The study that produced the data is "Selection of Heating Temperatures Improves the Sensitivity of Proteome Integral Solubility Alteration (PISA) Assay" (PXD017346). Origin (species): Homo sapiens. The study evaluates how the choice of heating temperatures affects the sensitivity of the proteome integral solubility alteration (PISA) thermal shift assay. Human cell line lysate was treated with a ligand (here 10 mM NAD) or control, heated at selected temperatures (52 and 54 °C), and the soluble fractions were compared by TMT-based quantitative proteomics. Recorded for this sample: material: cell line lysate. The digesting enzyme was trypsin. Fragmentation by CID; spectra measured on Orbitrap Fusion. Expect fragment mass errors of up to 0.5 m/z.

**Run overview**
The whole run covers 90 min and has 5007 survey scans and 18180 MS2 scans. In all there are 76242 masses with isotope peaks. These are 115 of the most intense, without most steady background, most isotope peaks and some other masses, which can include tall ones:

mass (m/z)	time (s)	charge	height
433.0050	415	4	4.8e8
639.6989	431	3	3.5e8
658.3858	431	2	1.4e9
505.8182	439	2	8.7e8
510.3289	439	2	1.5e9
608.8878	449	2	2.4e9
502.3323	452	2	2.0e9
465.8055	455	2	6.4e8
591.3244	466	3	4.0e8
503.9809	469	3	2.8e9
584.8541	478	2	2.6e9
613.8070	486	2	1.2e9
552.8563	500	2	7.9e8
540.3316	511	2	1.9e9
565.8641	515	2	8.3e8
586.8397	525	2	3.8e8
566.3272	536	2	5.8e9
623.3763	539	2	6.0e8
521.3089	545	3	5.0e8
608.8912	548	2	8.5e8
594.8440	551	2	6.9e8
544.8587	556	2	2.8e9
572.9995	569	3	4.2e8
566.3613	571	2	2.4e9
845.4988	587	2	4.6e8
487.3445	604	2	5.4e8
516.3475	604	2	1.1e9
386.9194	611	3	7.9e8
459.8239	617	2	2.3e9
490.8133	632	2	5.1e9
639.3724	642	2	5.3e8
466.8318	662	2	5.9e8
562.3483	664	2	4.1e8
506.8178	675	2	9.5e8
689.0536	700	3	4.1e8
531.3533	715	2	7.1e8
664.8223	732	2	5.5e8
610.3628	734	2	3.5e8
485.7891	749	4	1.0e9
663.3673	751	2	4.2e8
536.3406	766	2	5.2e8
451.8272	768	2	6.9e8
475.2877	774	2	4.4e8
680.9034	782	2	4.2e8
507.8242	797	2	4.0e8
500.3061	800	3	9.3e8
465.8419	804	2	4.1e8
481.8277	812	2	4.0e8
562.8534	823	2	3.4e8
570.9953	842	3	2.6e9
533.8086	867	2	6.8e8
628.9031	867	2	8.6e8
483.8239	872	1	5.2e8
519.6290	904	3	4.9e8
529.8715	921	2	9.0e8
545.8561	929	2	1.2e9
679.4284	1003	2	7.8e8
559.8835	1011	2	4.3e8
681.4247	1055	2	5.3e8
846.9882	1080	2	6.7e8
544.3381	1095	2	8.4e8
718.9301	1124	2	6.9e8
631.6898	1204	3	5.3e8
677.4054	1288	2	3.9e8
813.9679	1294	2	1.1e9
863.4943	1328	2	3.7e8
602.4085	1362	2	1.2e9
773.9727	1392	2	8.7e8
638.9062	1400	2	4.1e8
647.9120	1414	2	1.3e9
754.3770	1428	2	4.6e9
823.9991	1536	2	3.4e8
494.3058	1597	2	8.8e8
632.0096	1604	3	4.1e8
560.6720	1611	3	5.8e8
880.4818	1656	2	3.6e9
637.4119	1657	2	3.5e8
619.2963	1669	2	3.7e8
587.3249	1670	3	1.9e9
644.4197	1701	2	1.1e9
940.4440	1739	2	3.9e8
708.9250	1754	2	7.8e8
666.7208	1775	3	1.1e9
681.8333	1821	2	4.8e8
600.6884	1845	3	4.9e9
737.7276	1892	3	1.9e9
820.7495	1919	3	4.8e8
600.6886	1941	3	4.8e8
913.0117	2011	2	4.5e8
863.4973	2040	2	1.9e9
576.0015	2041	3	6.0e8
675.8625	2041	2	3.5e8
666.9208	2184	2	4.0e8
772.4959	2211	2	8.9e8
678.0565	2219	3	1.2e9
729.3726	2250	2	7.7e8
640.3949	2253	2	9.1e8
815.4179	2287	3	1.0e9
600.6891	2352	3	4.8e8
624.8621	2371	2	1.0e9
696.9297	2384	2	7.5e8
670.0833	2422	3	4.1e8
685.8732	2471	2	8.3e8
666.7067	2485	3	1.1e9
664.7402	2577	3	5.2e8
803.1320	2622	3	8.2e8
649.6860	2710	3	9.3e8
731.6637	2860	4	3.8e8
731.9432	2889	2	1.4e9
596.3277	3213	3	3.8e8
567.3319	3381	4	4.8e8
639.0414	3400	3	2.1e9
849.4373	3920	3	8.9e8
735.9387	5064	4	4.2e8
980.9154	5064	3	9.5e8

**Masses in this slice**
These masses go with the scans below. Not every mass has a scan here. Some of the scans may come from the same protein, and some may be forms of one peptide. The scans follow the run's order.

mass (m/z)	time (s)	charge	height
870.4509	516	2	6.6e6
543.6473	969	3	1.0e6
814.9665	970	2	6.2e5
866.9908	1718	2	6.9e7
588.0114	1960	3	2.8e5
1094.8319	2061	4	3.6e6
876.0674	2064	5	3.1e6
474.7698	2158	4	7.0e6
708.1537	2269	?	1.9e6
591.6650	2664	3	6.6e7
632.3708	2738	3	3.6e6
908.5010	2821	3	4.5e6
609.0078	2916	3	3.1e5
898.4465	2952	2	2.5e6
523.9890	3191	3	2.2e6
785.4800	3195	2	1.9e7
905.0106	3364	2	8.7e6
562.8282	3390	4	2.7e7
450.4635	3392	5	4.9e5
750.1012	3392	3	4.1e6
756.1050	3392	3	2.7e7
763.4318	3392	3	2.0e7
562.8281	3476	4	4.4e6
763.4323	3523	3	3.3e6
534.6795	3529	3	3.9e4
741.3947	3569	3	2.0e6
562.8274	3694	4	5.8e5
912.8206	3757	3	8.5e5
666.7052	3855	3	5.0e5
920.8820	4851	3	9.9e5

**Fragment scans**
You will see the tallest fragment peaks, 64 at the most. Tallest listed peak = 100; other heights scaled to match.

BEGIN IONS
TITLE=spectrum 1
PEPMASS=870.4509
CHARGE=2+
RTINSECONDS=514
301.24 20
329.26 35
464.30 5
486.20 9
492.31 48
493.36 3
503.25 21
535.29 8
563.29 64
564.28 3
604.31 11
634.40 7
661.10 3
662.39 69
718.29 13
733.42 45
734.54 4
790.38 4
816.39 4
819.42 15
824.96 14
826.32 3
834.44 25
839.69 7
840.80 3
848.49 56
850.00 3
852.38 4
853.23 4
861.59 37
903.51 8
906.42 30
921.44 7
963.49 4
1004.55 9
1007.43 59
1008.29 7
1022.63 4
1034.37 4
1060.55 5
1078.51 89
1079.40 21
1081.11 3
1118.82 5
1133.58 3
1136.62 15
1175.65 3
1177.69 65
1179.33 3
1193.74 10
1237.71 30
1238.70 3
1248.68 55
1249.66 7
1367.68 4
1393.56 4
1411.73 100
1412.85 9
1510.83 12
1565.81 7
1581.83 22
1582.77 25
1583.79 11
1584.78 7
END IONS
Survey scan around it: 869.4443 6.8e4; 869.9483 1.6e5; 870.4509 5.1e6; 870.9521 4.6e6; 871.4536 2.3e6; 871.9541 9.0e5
Sequence: (+229.16)-VYAVATSTNTPC(+57.02)AR
Probability correct: 99%
From: Cleavage and polyadenylation specificity factor subunit 1 (CPSF1, Q10570)
Peak identities:
503.25	y(4)
604.31	y(5)
718.29	y(6)
819.42	y(7)
906.42	y(8)
1007.43	y(9)
1078.51	y(10)
1177.69	y(11)
1248.68	y(12)
1411.73	y(13)
329.26	b(1)
492.31	b(2)
563.29	b(3)
662.39	b(4)
733.42	b(5)
834.44	b(6)
921.44	b(7)
1022.63	b(8)
1136.62	b(9)
1237.71	b(10)
1565.81	b(13)
486.20	y(4)-17
1060.55	y(10)-18
816.39	b(6)-18
903.51	b(7)-18
1004.55	b(8)-18
301.24	a(1)
464.30	a(2)
535.29	a(3)
634.40	a(4)
861.59	precursor-18^2
493.36	b(2) isotope
564.28	b(3) isotope
734.54	b(5) isotope
1008.29	y(9) isotope
1079.40	y(10) isotope
1238.70	b(10) isotope
1249.66	y(12) isotope
1412.85	y(13) isotope

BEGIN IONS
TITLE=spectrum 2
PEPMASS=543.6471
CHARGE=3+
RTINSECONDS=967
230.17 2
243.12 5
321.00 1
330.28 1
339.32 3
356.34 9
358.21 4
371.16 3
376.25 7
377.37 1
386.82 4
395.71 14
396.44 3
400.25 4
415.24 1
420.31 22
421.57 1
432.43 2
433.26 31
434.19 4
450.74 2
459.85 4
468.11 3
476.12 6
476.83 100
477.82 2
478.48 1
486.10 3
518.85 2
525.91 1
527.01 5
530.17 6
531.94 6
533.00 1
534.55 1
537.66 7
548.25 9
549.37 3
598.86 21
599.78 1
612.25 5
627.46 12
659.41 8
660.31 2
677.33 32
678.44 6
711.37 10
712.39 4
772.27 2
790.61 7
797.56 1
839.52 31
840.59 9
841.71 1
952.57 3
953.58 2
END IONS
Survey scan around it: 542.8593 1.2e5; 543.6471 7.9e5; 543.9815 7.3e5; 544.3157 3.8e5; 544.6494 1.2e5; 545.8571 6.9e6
Sequence: (+229.16)-VAPDVQIEDGK(+229.16)
Probability correct: 99%
From: SUMO-activating enzyme subunit 2 (UBA2, Q9UBT2)
Peak identities:
376.25	y(1)
433.26	y(2)
548.25	y(3)
677.33	y(4)
339.32	y(4)^2
395.71	y(5)^2
459.85	y(6)^2
400.25	b(2)
612.25	b(4)
711.37	b(5)
356.34	b(5)^2
839.52	b(6)
420.31	b(6)^2
952.57	b(7)
476.83	b(7)^2
598.86	b(9)^2
627.46	b(10)^2
358.21	y(1)-18
659.41	y(4)-18
377.37	y(1) isotope
434.19	y(2) isotope
549.37	y(3) isotope
660.31	y(4)-18 isotope
678.44	y(4) isotope
712.39	b(5) isotope
840.59	b(6) isotope
953.58	b(7) isotope

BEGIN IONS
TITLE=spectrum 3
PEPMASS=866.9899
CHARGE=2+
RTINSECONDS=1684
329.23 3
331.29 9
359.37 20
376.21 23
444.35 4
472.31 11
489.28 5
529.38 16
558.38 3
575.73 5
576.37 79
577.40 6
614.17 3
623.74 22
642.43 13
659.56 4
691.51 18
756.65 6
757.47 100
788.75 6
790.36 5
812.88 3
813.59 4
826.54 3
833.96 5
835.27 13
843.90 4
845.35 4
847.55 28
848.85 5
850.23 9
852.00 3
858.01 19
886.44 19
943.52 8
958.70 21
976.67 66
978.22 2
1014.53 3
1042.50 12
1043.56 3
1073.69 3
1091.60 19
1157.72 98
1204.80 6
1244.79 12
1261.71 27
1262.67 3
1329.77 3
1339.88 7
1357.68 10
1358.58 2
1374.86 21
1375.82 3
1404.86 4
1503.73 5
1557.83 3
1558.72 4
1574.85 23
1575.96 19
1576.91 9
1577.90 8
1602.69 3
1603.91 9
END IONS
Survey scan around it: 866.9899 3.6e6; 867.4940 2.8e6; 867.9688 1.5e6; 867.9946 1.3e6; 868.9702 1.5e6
Sequence: (+229.16)-ELGLDEGVDSLK(+229.16)
Probability correct: 99%
From: DnaJ homolog subfamily C member 9 (DNAJC9, Q8WXX5)
Peak identities:
376.21	y(1)
489.28	y(2)
576.37	y(3)
691.51	y(4)
790.36	y(5)
847.55	y(6)
976.67	y(7)
1091.60	y(8)
1204.80	y(9)
1261.71	y(10)
1374.86	y(11)
472.31	b(2)
529.38	b(3)
642.43	b(4)
757.47	b(5)
886.44	b(6)
943.52	b(7)
1042.50	b(8)
1157.72	b(9)
1244.79	b(10)
1357.68	b(11)
558.38	y(3)-18
958.70	y(7)-18
1073.69	y(8)-18
1339.88	b(11)-18
331.29	a(1)
444.35	a(2)
1014.53	a(8)
1329.77	a(11)
359.37	b(1) or y(1)-17
858.01	precursor-18^2
577.40	y(3) isotope
1043.56	b(8) isotope
1262.67	y(10) isotope
1358.58	b(11) isotope
1375.82	y(11) isotope

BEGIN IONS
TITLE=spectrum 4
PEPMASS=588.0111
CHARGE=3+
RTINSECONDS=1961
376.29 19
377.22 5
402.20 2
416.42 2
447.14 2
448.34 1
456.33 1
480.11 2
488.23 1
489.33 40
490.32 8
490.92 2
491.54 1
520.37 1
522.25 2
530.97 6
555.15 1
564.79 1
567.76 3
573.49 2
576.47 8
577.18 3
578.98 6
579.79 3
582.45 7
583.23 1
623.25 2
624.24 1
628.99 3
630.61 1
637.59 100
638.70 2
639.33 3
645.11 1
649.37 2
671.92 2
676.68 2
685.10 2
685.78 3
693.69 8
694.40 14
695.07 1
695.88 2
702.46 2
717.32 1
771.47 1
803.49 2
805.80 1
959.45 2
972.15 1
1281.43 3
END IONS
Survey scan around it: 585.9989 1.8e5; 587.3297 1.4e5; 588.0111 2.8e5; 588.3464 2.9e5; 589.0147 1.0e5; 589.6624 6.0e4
Sequence: (+229.16)-ILEMDQTNVIK(+229.16)
Probability correct: 99%
From: Immunoglobulin superfamily member 2 (CD101, Q93033)
Peak identities:
376.29	y(1)
489.33	y(2)
530.97	b(7)^2
637.59	b(9)^2
693.69	b(10)^2
578.98	b(8)-18^2
377.22	y(1) isotope
490.32	y(2) isotope

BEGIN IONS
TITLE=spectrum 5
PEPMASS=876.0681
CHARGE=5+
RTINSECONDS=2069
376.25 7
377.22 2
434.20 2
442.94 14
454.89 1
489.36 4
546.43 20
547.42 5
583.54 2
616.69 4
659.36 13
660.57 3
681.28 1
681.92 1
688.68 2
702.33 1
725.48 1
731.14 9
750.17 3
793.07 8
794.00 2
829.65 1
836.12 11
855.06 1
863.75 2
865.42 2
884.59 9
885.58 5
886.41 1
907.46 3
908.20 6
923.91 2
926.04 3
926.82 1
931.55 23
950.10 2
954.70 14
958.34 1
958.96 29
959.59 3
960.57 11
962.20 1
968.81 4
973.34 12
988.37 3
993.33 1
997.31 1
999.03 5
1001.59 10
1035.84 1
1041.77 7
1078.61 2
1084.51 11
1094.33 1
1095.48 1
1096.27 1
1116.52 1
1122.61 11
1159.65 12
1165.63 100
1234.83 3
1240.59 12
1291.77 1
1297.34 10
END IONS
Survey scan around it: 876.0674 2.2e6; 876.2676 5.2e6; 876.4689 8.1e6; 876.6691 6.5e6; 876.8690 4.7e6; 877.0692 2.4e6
Sequence: (+229.16)-RK(+229.16)PPVPLDWAEVQSQGEETNASDQQNEPQLGLK(+229.16)
Probability correct: 90%
From: SUMO-activating enzyme subunit 2 (UBA2, Q9UBT2)
Peak identities:
376.25	y(1)
489.36	y(2)
546.43	y(3)
659.36	y(4)
884.59	y(6)
442.94	y(6)^2
988.37	b(13)^2
836.12	b(18)^3
931.55	b(21)^3
960.57	b(22)^3
377.22	y(1) isotope
547.42	y(3) isotope
885.58	y(6) isotope

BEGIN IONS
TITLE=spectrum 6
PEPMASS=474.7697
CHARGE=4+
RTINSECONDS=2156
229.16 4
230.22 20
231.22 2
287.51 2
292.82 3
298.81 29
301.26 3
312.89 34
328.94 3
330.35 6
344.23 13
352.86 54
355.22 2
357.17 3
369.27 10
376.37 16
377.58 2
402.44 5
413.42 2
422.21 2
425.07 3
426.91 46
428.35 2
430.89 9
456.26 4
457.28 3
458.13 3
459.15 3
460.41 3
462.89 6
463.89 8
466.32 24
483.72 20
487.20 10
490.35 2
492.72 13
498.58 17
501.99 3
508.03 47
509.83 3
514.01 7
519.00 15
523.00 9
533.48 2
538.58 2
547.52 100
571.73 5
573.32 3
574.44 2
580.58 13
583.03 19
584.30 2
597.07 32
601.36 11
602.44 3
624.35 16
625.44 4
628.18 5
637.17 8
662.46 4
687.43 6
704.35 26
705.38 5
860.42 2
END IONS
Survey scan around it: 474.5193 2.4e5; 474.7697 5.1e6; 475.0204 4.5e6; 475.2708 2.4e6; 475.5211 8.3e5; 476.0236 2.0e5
Sequence: (+229.16)-WAHLDIAGVMT(-18.01)NK(+229.16)
Probability correct: 90%
From: Cytosol aminopeptidase (LAP3, P28838)
Peak identities:
376.37	y(1)
490.35	y(2)
573.32	y(3)
704.35	y(4)
352.86	y(4)^2
860.42	y(6)
430.89	y(6)^2
466.32	y(7)^2
523.00	y(8)^2
580.58	y(9)^2
637.17	y(10)^2
487.20	b(2)
624.35	b(3)
312.89	b(3)^2
369.27	b(4)^2
426.91	b(5)^2
483.72	b(6)^2
519.00	b(7)^2
547.52	b(8)^2
597.07	b(9)^2
662.46	b(10)^2
625.44	b(3) isotope

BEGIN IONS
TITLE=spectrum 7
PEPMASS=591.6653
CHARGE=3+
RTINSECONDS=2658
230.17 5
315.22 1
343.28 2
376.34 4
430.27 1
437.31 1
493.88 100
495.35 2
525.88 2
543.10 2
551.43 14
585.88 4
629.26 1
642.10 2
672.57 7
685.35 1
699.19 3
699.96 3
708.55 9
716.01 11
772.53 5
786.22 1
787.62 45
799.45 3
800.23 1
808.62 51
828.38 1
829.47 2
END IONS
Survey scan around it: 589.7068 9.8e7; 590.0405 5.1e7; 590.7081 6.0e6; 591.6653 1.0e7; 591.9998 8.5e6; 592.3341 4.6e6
Sequence: (+229.16)-ISLEDIQAFEK(+229.16) plus a sodium ion in place of a proton (+21.982 Da), site not determined
Probability correct: 90%
From: DnaJ homolog subfamily C member 9 (DNAJC9, Q8WXX5)
Peak identities:
376.34	y(1)
493.88	y(6)^2
551.43	y(7)^2
716.01	y(10)^2
343.28	b(1)
787.62	b(5)
585.88	precursor-18^3

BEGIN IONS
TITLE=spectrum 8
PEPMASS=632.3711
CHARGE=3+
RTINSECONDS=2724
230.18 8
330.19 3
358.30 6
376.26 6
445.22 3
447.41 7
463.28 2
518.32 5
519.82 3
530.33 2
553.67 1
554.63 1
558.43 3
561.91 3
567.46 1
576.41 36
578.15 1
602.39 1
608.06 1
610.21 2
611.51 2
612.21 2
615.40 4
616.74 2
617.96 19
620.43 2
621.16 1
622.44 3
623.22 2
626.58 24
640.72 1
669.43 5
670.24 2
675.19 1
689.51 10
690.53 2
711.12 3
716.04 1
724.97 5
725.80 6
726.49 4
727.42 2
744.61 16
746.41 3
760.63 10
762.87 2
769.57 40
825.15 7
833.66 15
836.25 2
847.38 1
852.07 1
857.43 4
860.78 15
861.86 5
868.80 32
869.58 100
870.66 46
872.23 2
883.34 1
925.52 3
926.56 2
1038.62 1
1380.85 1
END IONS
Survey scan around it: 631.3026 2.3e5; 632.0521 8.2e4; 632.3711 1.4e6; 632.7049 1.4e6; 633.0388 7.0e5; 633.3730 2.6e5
Sequence: no reliable match

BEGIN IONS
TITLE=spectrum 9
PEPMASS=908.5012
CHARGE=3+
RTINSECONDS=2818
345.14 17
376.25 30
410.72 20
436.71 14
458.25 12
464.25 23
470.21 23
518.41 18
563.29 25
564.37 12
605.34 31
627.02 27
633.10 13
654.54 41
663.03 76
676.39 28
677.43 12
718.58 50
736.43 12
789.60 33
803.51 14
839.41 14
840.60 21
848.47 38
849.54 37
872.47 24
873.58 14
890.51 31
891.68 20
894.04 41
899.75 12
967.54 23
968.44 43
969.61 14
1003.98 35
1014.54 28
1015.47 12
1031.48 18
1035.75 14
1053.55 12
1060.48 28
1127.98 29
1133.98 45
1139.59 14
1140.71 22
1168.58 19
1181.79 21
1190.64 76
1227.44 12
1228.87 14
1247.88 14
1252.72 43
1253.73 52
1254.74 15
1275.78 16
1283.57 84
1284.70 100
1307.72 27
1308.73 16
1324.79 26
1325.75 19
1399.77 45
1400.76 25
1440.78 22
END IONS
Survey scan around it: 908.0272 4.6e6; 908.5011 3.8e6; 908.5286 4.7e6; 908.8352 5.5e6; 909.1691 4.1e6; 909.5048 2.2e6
Sequence: (+229.16)-DLFIATYQAFPPVPNPPRPPTR
Probability correct: 99%
From: Beta-arrestin-2 (ARRB2, P32121)
Peak identities:
470.21	y(4)
1031.48	y(9)
1324.79	y(12)
663.03	y(12)^2
736.43	y(13)^2
968.44	y(17)^2
1003.98	y(18)^2
1060.48	y(19)^2
1133.98	y(20)^2
1190.64	y(21)^2
345.14	b(1)
458.25	b(2)
605.34	b(3)
718.58	b(4)
789.60	b(5)
890.51	b(6)
1053.55	b(7)
1252.72	b(9)
1399.77	b(10)
1127.98	b(18)^2
803.51	y(7)-17
1014.54	y(9)-17
1307.72	y(12)-17
872.47	b(6)-18
873.58	b(6)-18 isotope
891.68	b(6) isotope
1015.47	y(9)-17 isotope
1308.73	y(12)-17 isotope
1325.75	y(12) isotope
1400.76	b(10) isotope

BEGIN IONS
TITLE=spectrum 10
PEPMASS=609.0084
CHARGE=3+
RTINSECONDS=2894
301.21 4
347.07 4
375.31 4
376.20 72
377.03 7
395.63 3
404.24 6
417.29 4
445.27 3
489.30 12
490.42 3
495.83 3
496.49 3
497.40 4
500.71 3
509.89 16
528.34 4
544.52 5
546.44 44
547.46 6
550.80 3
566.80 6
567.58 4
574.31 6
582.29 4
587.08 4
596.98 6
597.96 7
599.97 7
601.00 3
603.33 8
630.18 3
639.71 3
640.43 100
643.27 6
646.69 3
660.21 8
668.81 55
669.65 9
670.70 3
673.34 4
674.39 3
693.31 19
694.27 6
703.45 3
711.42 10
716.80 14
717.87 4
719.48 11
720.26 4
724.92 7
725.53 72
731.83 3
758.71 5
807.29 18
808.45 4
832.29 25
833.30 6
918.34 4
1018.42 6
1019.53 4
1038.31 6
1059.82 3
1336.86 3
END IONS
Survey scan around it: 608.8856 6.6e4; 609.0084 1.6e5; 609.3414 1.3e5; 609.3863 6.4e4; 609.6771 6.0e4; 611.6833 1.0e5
Sequence: (+229.16)-GGDIM(+15.99)LWNFGIK(+229.16)
Probability correct: 99%
From: DNA damage-binding protein 2 (DDB2, Q92466)
Peak identities:
376.20	y(1)
489.30	y(2)
546.44	y(3)
693.31	y(4)
807.29	y(5)
497.40	y(6)^2
719.48	b(5)
832.29	b(6)
1018.42	b(7)
509.89	b(7)^2
566.80	b(8)^2
640.43	b(9)^2
668.81	b(10)^2
725.53	b(11)^2
528.34	y(3)-18
716.80	b(11)-18^2 or b(11)-17^2
603.33	precursor-18^3
377.03	y(1) isotope
490.42	y(2) isotope
547.46	y(3) isotope
694.27	y(4) isotope
808.45	y(5) isotope
833.30	b(6) isotope
1019.53	b(7) isotope

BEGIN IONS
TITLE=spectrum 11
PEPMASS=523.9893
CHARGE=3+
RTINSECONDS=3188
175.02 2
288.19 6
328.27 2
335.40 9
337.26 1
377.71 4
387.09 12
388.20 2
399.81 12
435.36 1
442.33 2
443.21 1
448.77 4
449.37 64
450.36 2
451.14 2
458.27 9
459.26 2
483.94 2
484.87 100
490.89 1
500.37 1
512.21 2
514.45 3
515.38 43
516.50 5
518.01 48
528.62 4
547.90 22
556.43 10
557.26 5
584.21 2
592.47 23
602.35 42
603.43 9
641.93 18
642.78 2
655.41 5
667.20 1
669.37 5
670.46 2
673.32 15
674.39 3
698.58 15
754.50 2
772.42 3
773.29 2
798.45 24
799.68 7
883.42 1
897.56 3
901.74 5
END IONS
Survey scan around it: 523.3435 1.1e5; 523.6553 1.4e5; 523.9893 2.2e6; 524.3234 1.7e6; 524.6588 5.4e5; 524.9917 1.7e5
Sequence: (+229.16)-VNILEVASGAVLR
Probability correct: 99%
From: Transducin beta-like protein 3 (TBL3, Q12788)
Peak identities:
175.02	y(1)
288.19	y(2)
458.27	y(4)
515.38	y(5)
602.35	y(6)
673.32	y(7)
772.42	y(8)
451.14	y(9)^2
556.43	b(3)
669.37	b(4)
335.40	b(4)^2
798.45	b(5)
399.81	b(5)^2
897.56	b(6)
449.37	b(6)^2
484.87	b(7)^2
592.47	b(10)^2
641.93	b(11)^2
698.58	b(12)^2
655.41	y(7)-18
328.27	y(7)-18^2
377.71	y(8)-18^2
442.33	y(9)-18^2
547.90	b(9)-18^2
387.09	y(3) or y(8)^2
518.01	precursor-18^3
459.26	y(4) isotope
516.50	y(5) isotope
603.43	y(6) isotope
670.46	b(4) isotope
674.39	y(7) isotope
773.29	y(8) isotope

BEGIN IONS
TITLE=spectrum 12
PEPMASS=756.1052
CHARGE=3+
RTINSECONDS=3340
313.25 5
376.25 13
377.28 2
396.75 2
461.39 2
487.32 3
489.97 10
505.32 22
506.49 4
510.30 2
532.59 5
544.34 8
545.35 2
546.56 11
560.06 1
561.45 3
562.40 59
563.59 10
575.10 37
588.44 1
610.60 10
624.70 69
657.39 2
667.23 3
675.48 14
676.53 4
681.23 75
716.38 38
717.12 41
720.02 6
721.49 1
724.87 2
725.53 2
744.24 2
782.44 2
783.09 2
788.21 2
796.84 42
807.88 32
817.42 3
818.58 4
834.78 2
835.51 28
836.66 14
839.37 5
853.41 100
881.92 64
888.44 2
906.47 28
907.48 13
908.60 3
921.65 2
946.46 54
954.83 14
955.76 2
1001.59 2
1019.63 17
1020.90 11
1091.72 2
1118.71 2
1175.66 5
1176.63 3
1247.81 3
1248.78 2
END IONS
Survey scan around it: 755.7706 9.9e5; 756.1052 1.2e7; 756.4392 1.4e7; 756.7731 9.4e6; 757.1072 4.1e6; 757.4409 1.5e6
Sequence: (+229.16)-VAHALAEGLGVIAC(+57.02)IGEK(+229.16)
Probability correct: 99%
From: Triosephosphate isomerase (TPI1, P60174)
Peak identities:
376.25	y(1)
505.32	y(2)
562.40	y(3)
675.48	y(4)
835.51	y(5)
906.47	y(6)
1019.63	y(7)
510.30	y(7)^2
1118.71	y(8)
1175.66	y(9)
721.49	b(5)
921.65	b(7)
461.39	b(7)^2
489.97	b(8)^2
1091.72	b(9)
546.56	b(9)^2
575.10	b(10)^2
1247.81	b(11)
624.70	b(11)^2
681.23	b(12)^2
716.38	b(13)^2
796.84	b(14)^2
853.41	b(15)^2
881.92	b(16)^2
946.46	b(17)^2
487.32	y(2)-18
544.34	y(3)-18
817.42	y(5)-18
888.44	y(6)-18
377.28	y(1) isotope
506.49	y(2) isotope
563.59	y(3) isotope
676.53	y(4) isotope
836.66	y(5) isotope
907.48	y(6) isotope
1176.63	y(9) isotope
1248.78	b(11) isotope

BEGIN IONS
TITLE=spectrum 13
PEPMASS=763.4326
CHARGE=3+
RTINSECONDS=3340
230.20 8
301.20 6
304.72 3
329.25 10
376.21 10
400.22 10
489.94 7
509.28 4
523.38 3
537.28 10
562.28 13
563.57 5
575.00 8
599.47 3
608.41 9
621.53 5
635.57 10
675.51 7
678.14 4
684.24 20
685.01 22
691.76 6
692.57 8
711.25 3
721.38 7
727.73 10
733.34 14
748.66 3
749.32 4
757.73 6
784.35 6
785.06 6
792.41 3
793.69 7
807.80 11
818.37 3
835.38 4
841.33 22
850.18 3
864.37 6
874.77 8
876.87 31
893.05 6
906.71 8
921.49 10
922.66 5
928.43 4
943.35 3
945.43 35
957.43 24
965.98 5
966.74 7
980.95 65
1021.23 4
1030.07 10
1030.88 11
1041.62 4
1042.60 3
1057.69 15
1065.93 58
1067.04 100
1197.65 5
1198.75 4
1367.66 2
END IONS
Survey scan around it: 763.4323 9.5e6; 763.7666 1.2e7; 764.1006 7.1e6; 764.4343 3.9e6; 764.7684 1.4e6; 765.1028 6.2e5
Sequence: no reliable match

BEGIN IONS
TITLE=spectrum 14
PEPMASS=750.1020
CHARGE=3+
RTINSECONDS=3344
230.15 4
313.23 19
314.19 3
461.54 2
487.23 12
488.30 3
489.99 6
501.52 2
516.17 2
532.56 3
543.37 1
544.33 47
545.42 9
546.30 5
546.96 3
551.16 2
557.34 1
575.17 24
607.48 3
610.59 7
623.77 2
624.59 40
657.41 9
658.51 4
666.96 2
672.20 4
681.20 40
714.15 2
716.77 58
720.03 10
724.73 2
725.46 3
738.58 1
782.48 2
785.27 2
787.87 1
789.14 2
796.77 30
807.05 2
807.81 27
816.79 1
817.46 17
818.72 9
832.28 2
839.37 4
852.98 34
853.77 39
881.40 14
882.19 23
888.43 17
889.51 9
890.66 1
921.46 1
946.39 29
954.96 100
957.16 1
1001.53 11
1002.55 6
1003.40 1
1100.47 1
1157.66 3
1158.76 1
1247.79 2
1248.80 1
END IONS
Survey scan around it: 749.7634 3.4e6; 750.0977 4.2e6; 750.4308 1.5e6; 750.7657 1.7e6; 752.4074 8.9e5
Against scan 12, the neutral mass is about 18.01 Da lighter. Shared peaks include scan 12's b(8)^2, b(10)^2, b(11)^2, b(12)^2, b(13)^2, b(14)^2 and b(15)^2. Moved by the same mass: that scan's y(2) to 487.23, y(3) to 544.33, y(4) to 657.41, y(5) to 817.46, y(6) to 888.43.
Sequence: (+229.16)-VAHALAEGLGVIAC(+57.02)IGE(-18.01)K(+229.16)
Probability correct: 90%
From: Triosephosphate isomerase (TPI1, P60174)
Peak identities:
487.23	y(2)
544.33	y(3)
657.41	y(4)
817.46	y(5)
888.43	y(6)
1001.53	y(7)
501.52	y(7)^2
1157.66	y(9)
489.99	b(8)^2
575.17	b(10)^2
624.59	b(11)^2
681.20	b(12)^2
716.77	b(13)^2
796.77	b(14)^2
852.98	b(15)^2
881.40	b(16)^2
720.03	y(12)-18^2
488.30	y(2) isotope
545.42	y(3) isotope
658.51	y(4) isotope
889.51	y(6) isotope
1002.55	y(7) isotope
1158.76	y(9) isotope

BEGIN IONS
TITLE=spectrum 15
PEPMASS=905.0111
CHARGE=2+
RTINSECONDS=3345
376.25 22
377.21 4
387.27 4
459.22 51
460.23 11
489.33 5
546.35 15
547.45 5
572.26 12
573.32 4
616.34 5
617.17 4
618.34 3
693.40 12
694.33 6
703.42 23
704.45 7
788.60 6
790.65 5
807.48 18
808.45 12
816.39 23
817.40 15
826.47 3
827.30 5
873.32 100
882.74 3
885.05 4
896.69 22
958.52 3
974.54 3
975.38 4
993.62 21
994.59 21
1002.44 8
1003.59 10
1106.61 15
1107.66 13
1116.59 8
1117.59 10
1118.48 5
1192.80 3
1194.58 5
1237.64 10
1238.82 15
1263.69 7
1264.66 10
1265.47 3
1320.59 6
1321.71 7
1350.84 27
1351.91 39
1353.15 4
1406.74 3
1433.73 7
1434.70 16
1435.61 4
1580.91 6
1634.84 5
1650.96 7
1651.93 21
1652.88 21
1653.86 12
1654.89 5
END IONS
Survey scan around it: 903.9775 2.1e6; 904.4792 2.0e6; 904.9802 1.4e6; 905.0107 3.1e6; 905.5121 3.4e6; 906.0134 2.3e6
Against scan 10, the neutral mass is about 16.00 Da lighter. Shared peaks include that scan's y(1), y(2), y(3), y(4) and y(5). Moved by the same mass: scan 10's b(5) to 703.42, b(6) to 816.39, b(7) to 1002.44.
Sequence: (+229.16)-GGDIMLWNFGIK(+229.16)
Probability correct: 99%
From: DNA damage-binding protein 2 (DDB2, Q92466)
Peak identities:
376.25	y(1)
489.33	y(2)
546.35	y(3)
693.40	y(4)
807.48	y(5)
993.62	y(6)
1106.61	y(7)
1237.64	y(8)
1350.84	y(9)
459.22	b(3)
572.26	b(4)
703.42	b(5)
816.39	b(6)
1002.44	b(7)
1116.59	b(8)
1263.69	b(9)
1320.59	b(10)
1433.73	b(11)
974.54	a(7)
377.21	y(1) isotope
460.23	b(3) isotope
547.45	y(3) isotope
573.32	b(4) isotope
694.33	y(4) isotope
704.45	b(5) isotope
817.40	b(6) isotope

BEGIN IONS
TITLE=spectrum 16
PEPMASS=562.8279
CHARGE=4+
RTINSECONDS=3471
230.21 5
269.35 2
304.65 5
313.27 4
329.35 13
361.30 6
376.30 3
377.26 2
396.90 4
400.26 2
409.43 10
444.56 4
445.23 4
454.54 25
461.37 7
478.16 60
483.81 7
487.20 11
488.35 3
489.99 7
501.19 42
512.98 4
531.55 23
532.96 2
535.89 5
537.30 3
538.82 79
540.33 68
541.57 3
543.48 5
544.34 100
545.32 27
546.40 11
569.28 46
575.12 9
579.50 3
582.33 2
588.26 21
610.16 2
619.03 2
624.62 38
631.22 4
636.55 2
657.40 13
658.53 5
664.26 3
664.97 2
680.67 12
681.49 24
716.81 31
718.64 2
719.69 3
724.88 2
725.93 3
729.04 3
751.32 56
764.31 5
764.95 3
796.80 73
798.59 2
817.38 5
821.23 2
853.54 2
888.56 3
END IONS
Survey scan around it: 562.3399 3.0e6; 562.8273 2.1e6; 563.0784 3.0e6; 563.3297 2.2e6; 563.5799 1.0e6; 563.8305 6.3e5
Same neutral mass as scan 14, in a different charge state, but 2 min later. The peaks in common include scan 14's b(13)^2, b(14)^2, y(2), y(3), y(4), y(5), y(6) and y(7)^2.
Sequence: (+229.16)-VAHALAEGLGVIAC(+57.02)IGE(-18.01)K(+229.16)
Probability correct: 90%
From: Triosephosphate isomerase (TPI1, P60174)
Peak identities:
376.30	y(1)
487.20	y(2)
544.34	y(3)
657.40	y(4)
817.38	y(5)
409.43	y(5)^2
888.56	y(6)
501.19	y(7)^2
579.50	y(9)^2
729.04	y(12)^2
400.26	b(2)
537.30	b(3)
575.12	b(10)^2
624.62	b(11)^2
680.67	b(12)^2
716.81	b(13)^2
796.80	b(14)^2
329.35	b(1) or y(4)^2
488.35	y(2) isotope
545.32	y(3) isotope
658.53	y(4) isotope

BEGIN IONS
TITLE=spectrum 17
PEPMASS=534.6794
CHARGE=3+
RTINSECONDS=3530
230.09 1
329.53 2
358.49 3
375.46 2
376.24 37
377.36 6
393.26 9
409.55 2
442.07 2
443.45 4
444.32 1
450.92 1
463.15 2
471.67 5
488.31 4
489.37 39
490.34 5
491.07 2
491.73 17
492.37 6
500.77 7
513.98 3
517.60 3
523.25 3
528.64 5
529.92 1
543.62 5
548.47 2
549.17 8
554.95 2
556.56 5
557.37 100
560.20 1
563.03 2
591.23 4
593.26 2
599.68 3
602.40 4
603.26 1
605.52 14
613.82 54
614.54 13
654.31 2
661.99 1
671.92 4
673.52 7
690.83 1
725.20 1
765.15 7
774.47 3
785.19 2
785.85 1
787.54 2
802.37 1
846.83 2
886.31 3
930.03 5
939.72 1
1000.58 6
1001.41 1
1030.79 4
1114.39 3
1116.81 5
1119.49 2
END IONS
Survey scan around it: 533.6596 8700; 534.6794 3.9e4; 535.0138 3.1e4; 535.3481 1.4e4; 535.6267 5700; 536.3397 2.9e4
Sequence: (+229.16)-LVTELTNLIK(+229.16)
Probability correct: 99%
From: Structural maintenance of chromosomes protein 5 (SMC5, Q8IY18)
Peak identities:
376.24	y(1)
489.37	y(2)
602.40	y(3)
393.26	b(5)^2
1000.58	b(7)
500.77	b(7)^2
557.37	b(8)^2
613.82	b(9)^2
654.31	b(4)-18
491.73	b(7)-18^2
377.36	y(1) isotope
490.34	y(2) isotope
603.26	y(3) isotope
1001.41	b(7) isotope

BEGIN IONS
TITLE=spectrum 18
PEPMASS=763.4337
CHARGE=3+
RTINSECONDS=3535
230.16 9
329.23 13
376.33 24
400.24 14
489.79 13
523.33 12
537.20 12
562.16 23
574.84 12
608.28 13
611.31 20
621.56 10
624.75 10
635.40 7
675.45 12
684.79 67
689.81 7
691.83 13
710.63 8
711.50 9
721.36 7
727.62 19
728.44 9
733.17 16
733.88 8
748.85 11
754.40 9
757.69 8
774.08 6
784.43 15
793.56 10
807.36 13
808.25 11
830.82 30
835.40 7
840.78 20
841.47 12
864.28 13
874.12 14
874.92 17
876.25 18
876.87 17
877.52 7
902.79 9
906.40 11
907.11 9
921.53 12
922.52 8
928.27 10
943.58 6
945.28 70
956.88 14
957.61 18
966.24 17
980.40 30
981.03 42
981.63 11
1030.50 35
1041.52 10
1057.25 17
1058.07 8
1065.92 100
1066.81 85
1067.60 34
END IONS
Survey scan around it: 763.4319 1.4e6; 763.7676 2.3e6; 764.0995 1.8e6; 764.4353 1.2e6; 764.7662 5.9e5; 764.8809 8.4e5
Sequence: no peptide assigned

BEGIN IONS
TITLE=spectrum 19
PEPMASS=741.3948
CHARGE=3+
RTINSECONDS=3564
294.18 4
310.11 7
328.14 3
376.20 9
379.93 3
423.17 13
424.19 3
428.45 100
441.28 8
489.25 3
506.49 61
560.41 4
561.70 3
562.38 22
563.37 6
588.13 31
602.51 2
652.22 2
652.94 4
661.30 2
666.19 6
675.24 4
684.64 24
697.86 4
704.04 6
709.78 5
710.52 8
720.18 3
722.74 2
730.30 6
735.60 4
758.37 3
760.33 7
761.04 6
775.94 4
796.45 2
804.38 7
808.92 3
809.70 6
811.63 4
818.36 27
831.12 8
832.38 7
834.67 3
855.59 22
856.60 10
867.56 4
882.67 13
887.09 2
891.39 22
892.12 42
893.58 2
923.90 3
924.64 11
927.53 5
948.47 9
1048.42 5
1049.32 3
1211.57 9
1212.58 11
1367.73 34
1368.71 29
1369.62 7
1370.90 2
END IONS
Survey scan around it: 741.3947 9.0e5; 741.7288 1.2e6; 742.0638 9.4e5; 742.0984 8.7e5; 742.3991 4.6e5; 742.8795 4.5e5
Sequence: (+42.01)-ALTLFDTDEYRPPVWK(+229.16)
Probability correct: 99%
From: N-chimaerin (CHN1, P15882)
Peak identities:
376.20	y(1)
562.38	y(2)
661.30	y(3)
758.37	y(4)
379.93	y(4)^2
855.59	y(5)
428.45	y(5)^2
506.49	y(6)^2
588.13	y(7)^2
760.33	y(10)^2
818.36	y(11)^2
891.39	y(12)^2
948.47	y(13)^2
328.14	b(3)
441.28	b(4)
804.38	b(7)
1048.42	b(9)
1211.57	b(10)
1367.73	b(11)
684.64	b(11)^2
831.12	b(14)^2
923.90	b(15)^2
882.67	y(12)-18^2
310.11	b(3)-18
560.41	a(5)
563.37	y(2) isotope
856.60	y(5) isotope
1049.32	b(9) isotope
1368.71	b(11) isotope

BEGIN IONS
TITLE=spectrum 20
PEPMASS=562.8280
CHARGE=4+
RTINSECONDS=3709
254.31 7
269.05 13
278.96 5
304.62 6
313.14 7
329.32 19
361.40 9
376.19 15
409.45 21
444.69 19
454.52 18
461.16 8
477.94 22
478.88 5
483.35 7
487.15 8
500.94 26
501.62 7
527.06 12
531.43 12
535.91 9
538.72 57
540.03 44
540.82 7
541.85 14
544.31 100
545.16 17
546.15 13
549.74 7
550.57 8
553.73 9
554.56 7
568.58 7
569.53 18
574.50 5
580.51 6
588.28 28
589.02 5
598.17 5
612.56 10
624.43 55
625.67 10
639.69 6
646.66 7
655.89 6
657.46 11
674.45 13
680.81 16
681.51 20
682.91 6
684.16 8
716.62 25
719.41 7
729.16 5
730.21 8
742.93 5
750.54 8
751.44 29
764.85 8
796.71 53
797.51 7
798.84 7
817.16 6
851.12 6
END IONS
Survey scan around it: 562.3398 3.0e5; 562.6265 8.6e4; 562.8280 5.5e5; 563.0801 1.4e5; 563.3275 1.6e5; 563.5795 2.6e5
Same precursor as scan 16, but 4 min later. Recurring here: that scan's b(12)^2, b(13)^2, b(14)^2, y(1), y(2), y(3), y(4) and y(5)^2.
Sequence: (+229.16)-VAHALAEGLGVIAC(+57.02)IGE(-18.01)K(+229.16)
Probability correct: 90%
From: Triosephosphate isomerase (TPI1, P60174)
Peak identities:
376.19	y(1)
487.15	y(2)
544.31	y(3)
657.46	y(4)
409.45	y(5)^2
444.69	y(6)^2
361.40	b(5)^2
624.43	b(11)^2
680.81	b(12)^2
716.62	b(13)^2
796.71	b(14)^2
329.32	b(1) or y(4)^2
545.16	y(3) isotope

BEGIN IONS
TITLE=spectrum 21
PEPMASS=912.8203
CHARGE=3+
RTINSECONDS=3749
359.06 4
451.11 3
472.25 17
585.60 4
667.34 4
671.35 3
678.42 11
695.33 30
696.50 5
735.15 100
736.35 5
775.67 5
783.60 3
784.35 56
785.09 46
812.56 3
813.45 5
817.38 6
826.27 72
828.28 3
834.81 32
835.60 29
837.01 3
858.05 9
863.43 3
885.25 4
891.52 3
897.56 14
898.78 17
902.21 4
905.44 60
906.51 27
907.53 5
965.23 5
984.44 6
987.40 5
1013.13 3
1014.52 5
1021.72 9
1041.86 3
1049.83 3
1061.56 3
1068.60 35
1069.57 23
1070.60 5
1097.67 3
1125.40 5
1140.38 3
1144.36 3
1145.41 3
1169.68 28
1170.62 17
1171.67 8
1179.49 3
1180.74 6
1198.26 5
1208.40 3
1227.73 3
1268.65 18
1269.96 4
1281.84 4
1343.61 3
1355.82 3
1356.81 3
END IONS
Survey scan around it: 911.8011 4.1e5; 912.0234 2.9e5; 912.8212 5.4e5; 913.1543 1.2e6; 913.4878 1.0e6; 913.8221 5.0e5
Sequence: (+229.16)-ELPSQLSGEGQLVTYPLPFEFR
Probability correct: 99%
From: Magnesium transporter MRS2 homolog, mitochondrial (MRS2, Q9HD23)
Peak identities:
695.33	y(5)
905.44	y(7)
1068.60	y(8)
1169.68	y(9)
1268.65	y(10)
472.25	b(2)
897.56	b(6)
984.44	b(7)
1227.73	b(10)
1355.82	b(11)
678.42	b(11)^2
735.15	b(12)^2
834.81	b(14)^2
1021.72	b(17)^2
1281.84	b(21)^2
826.27	b(14)-18^2
696.50	y(5) isotope
906.51	y(7) isotope
1069.57	y(8) isotope
1356.81	b(11) isotope

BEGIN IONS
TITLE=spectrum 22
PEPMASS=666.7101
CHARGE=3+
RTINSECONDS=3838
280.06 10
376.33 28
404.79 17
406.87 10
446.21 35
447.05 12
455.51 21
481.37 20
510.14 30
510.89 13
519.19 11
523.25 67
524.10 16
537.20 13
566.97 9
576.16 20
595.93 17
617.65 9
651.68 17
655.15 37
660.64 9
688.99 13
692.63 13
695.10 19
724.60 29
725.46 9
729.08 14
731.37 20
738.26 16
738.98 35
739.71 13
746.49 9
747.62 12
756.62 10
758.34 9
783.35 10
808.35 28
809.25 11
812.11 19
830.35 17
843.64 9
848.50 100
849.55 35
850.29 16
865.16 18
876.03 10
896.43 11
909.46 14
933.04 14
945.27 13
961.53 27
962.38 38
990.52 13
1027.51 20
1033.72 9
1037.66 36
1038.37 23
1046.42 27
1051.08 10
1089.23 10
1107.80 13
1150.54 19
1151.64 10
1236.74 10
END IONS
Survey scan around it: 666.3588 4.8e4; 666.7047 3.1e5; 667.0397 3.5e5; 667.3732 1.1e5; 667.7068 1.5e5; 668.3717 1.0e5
Sequence: (+229.16)-FC(+57.02)TGLTQIET(-18.01)LFK(+229.16)
Probability correct: 65%
Close rivals: (+229.16)-FC(+57.02)TGLTQIE(-18.01)TLFK(+229.16) (confidence 25%)
Positional isomers that this scan does not fully resolve.
From: Creatine kinase B-type (CKB, P12277)
Peak identities (top candidate):
376.33	y(1)
523.25	y(2)
848.50	y(5)
961.53	y(6)
481.37	y(6)^2
595.93	y(8)^2
731.37	y(11)^2
537.20	b(2)
808.35	b(5)
909.46	b(6)
1037.66	b(7)
1150.54	b(8)
738.26	b(11)^2
812.11	b(12)^2
446.21	b(6)-18^2
519.19	b(2)-18 or b(7)^2
524.10	y(2) isotope
809.25	b(5) isotope
849.55	y(5) isotope
1151.64	b(8) isotope

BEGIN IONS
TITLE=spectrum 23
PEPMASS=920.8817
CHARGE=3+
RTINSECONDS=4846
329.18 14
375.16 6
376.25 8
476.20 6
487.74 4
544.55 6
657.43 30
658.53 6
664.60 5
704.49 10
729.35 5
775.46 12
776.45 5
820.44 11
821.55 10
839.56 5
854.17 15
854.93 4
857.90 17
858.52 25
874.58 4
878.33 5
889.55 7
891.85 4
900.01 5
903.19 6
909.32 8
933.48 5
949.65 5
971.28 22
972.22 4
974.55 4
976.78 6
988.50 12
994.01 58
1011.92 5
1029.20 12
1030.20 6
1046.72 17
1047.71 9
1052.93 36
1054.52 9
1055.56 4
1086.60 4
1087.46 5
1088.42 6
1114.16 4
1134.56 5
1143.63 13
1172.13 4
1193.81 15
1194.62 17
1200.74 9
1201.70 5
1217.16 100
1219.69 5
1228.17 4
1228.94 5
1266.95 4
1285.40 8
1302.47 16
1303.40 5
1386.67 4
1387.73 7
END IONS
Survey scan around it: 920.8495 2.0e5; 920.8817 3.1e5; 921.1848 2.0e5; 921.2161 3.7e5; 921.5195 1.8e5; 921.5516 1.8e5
Sequence: (+229.16)-VPISLSIDRLEFDLLYPAIK(+229.16)
Probability correct: 90%
From: BPI fold-containing family B member 1 (BPIFB1, Q8TDL5)
Peak identities:
376.25	y(1)
657.43	y(4)
820.44	y(5)
933.48	y(6)
1046.72	y(7)
854.17	y(12)^2
1217.16	y(19)^2
329.18	b(1)
1054.52	b(8)
857.90	b(13)^2
971.28	b(15)^2
1052.93	b(16)^2
1143.63	y(8)-18
658.53	y(4) isotope
1047.71	y(7) isotope
1055.56	b(8) isotope

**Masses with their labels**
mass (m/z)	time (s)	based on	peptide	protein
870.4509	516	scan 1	(+229.16)-VYAVATSTNTPC(+57.02)AR	CPSF1
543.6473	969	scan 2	(+229.16)-VAPDVQIEDGK(+229.16)	UBA2
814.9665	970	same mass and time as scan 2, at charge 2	(+229.16)-VAPDVQIEDGK(+229.16)	UBA2
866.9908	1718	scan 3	(+229.16)-ELGLDEGVDSLK(+229.16)	DNAJC9
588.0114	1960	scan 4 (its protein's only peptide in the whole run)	(+229.16)-ILEMDQTNVIK(+229.16)	CD101 (rests on one peptide)
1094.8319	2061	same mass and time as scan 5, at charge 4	(+229.16)-RK(+229.16)PPVPLDWAEVQSQGEETNASDQQNEPQLGLK(+229.16)	UBA2
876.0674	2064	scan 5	(+229.16)-RK(+229.16)PPVPLDWAEVQSQGEETNASDQQNEPQLGLK(+229.16)	UBA2
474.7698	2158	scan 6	(+229.16)-WAHLDIAGVMT(-18.01)NK(+229.16)	LAP3
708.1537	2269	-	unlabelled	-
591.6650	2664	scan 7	(+229.16)-ISLEDIQAFEK(+229.16) with a sodium ion in place of a proton (+21.982 Da) (unlocalised)	DNAJC9
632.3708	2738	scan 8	unlabelled	-
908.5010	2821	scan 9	(+229.16)-DLFIATYQAFPPVPNPPRPPTR	ARRB2
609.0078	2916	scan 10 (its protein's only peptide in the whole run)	(+229.16)-GGDIM(+15.99)LWNFGIK(+229.16)	DDB2 (rests on one peptide)
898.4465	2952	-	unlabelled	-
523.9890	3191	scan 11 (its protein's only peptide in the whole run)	(+229.16)-VNILEVASGAVLR	TBL3 (rests on one peptide)
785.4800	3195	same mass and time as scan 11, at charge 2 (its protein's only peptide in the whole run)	(+229.16)-VNILEVASGAVLR	TBL3 (rests on one peptide)
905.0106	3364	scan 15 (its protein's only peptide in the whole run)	(+229.16)-GGDIMLWNFGIK(+229.16)	DDB2 (rests on one peptide)
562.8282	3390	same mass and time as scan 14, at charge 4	(+229.16)-VAHALAEGLGVIAC(+57.02)IGE(-18.01)K(+229.16)	TPI1
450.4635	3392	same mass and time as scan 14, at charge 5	(+229.16)-VAHALAEGLGVIAC(+57.02)IGE(-18.01)K(+229.16)	TPI1
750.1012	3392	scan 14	(+229.16)-VAHALAEGLGVIAC(+57.02)IGE(-18.01)K(+229.16)	TPI1
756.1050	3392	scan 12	(+229.16)-VAHALAEGLGVIAC(+57.02)IGEK(+229.16)	TPI1
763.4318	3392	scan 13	unlabelled	-
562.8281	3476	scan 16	(+229.16)-VAHALAEGLGVIAC(+57.02)IGE(-18.01)K(+229.16)	TPI1
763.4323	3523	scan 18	unlabelled	-
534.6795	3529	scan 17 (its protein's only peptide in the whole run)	(+229.16)-LVTELTNLIK(+229.16)	SMC5 (rests on one peptide)
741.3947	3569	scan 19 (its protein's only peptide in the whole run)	(+42.01)-ALTLFDTDEYRPPVWK(+229.16)	CHN1 (rests on one peptide)
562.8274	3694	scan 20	(+229.16)-VAHALAEGLGVIAC(+57.02)IGE(-18.01)K(+229.16)	TPI1
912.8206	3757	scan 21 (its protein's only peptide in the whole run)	(+229.16)-ELPSQLSGEGQLVTYPLPFEFR	MRS2 (rests on one peptide)
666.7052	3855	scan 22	(+229.16)-FC(+57.02)TGLTQIET(-18.01)LFK(+229.16) (site uncertain)	CKB
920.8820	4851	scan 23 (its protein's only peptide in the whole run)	(+229.16)-VPISLSIDRLEFDLLYPAIK(+229.16)	BPIFB1 (rests on one peptide)

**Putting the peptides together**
- Scans 2 and 5: 2 peptides of SUMO-activating enzyme subunit 2 (UBA2, Q9UBT2). These scans cover residues 276-308 and 476-486 of its 640 residues.
- Scans 3 and 7: 2 peptides of DnaJ homolog subfamily C member 9 (DNAJC9, Q8WXX5). These scans cover residues 108-118 and 206-217 of its 260 residues.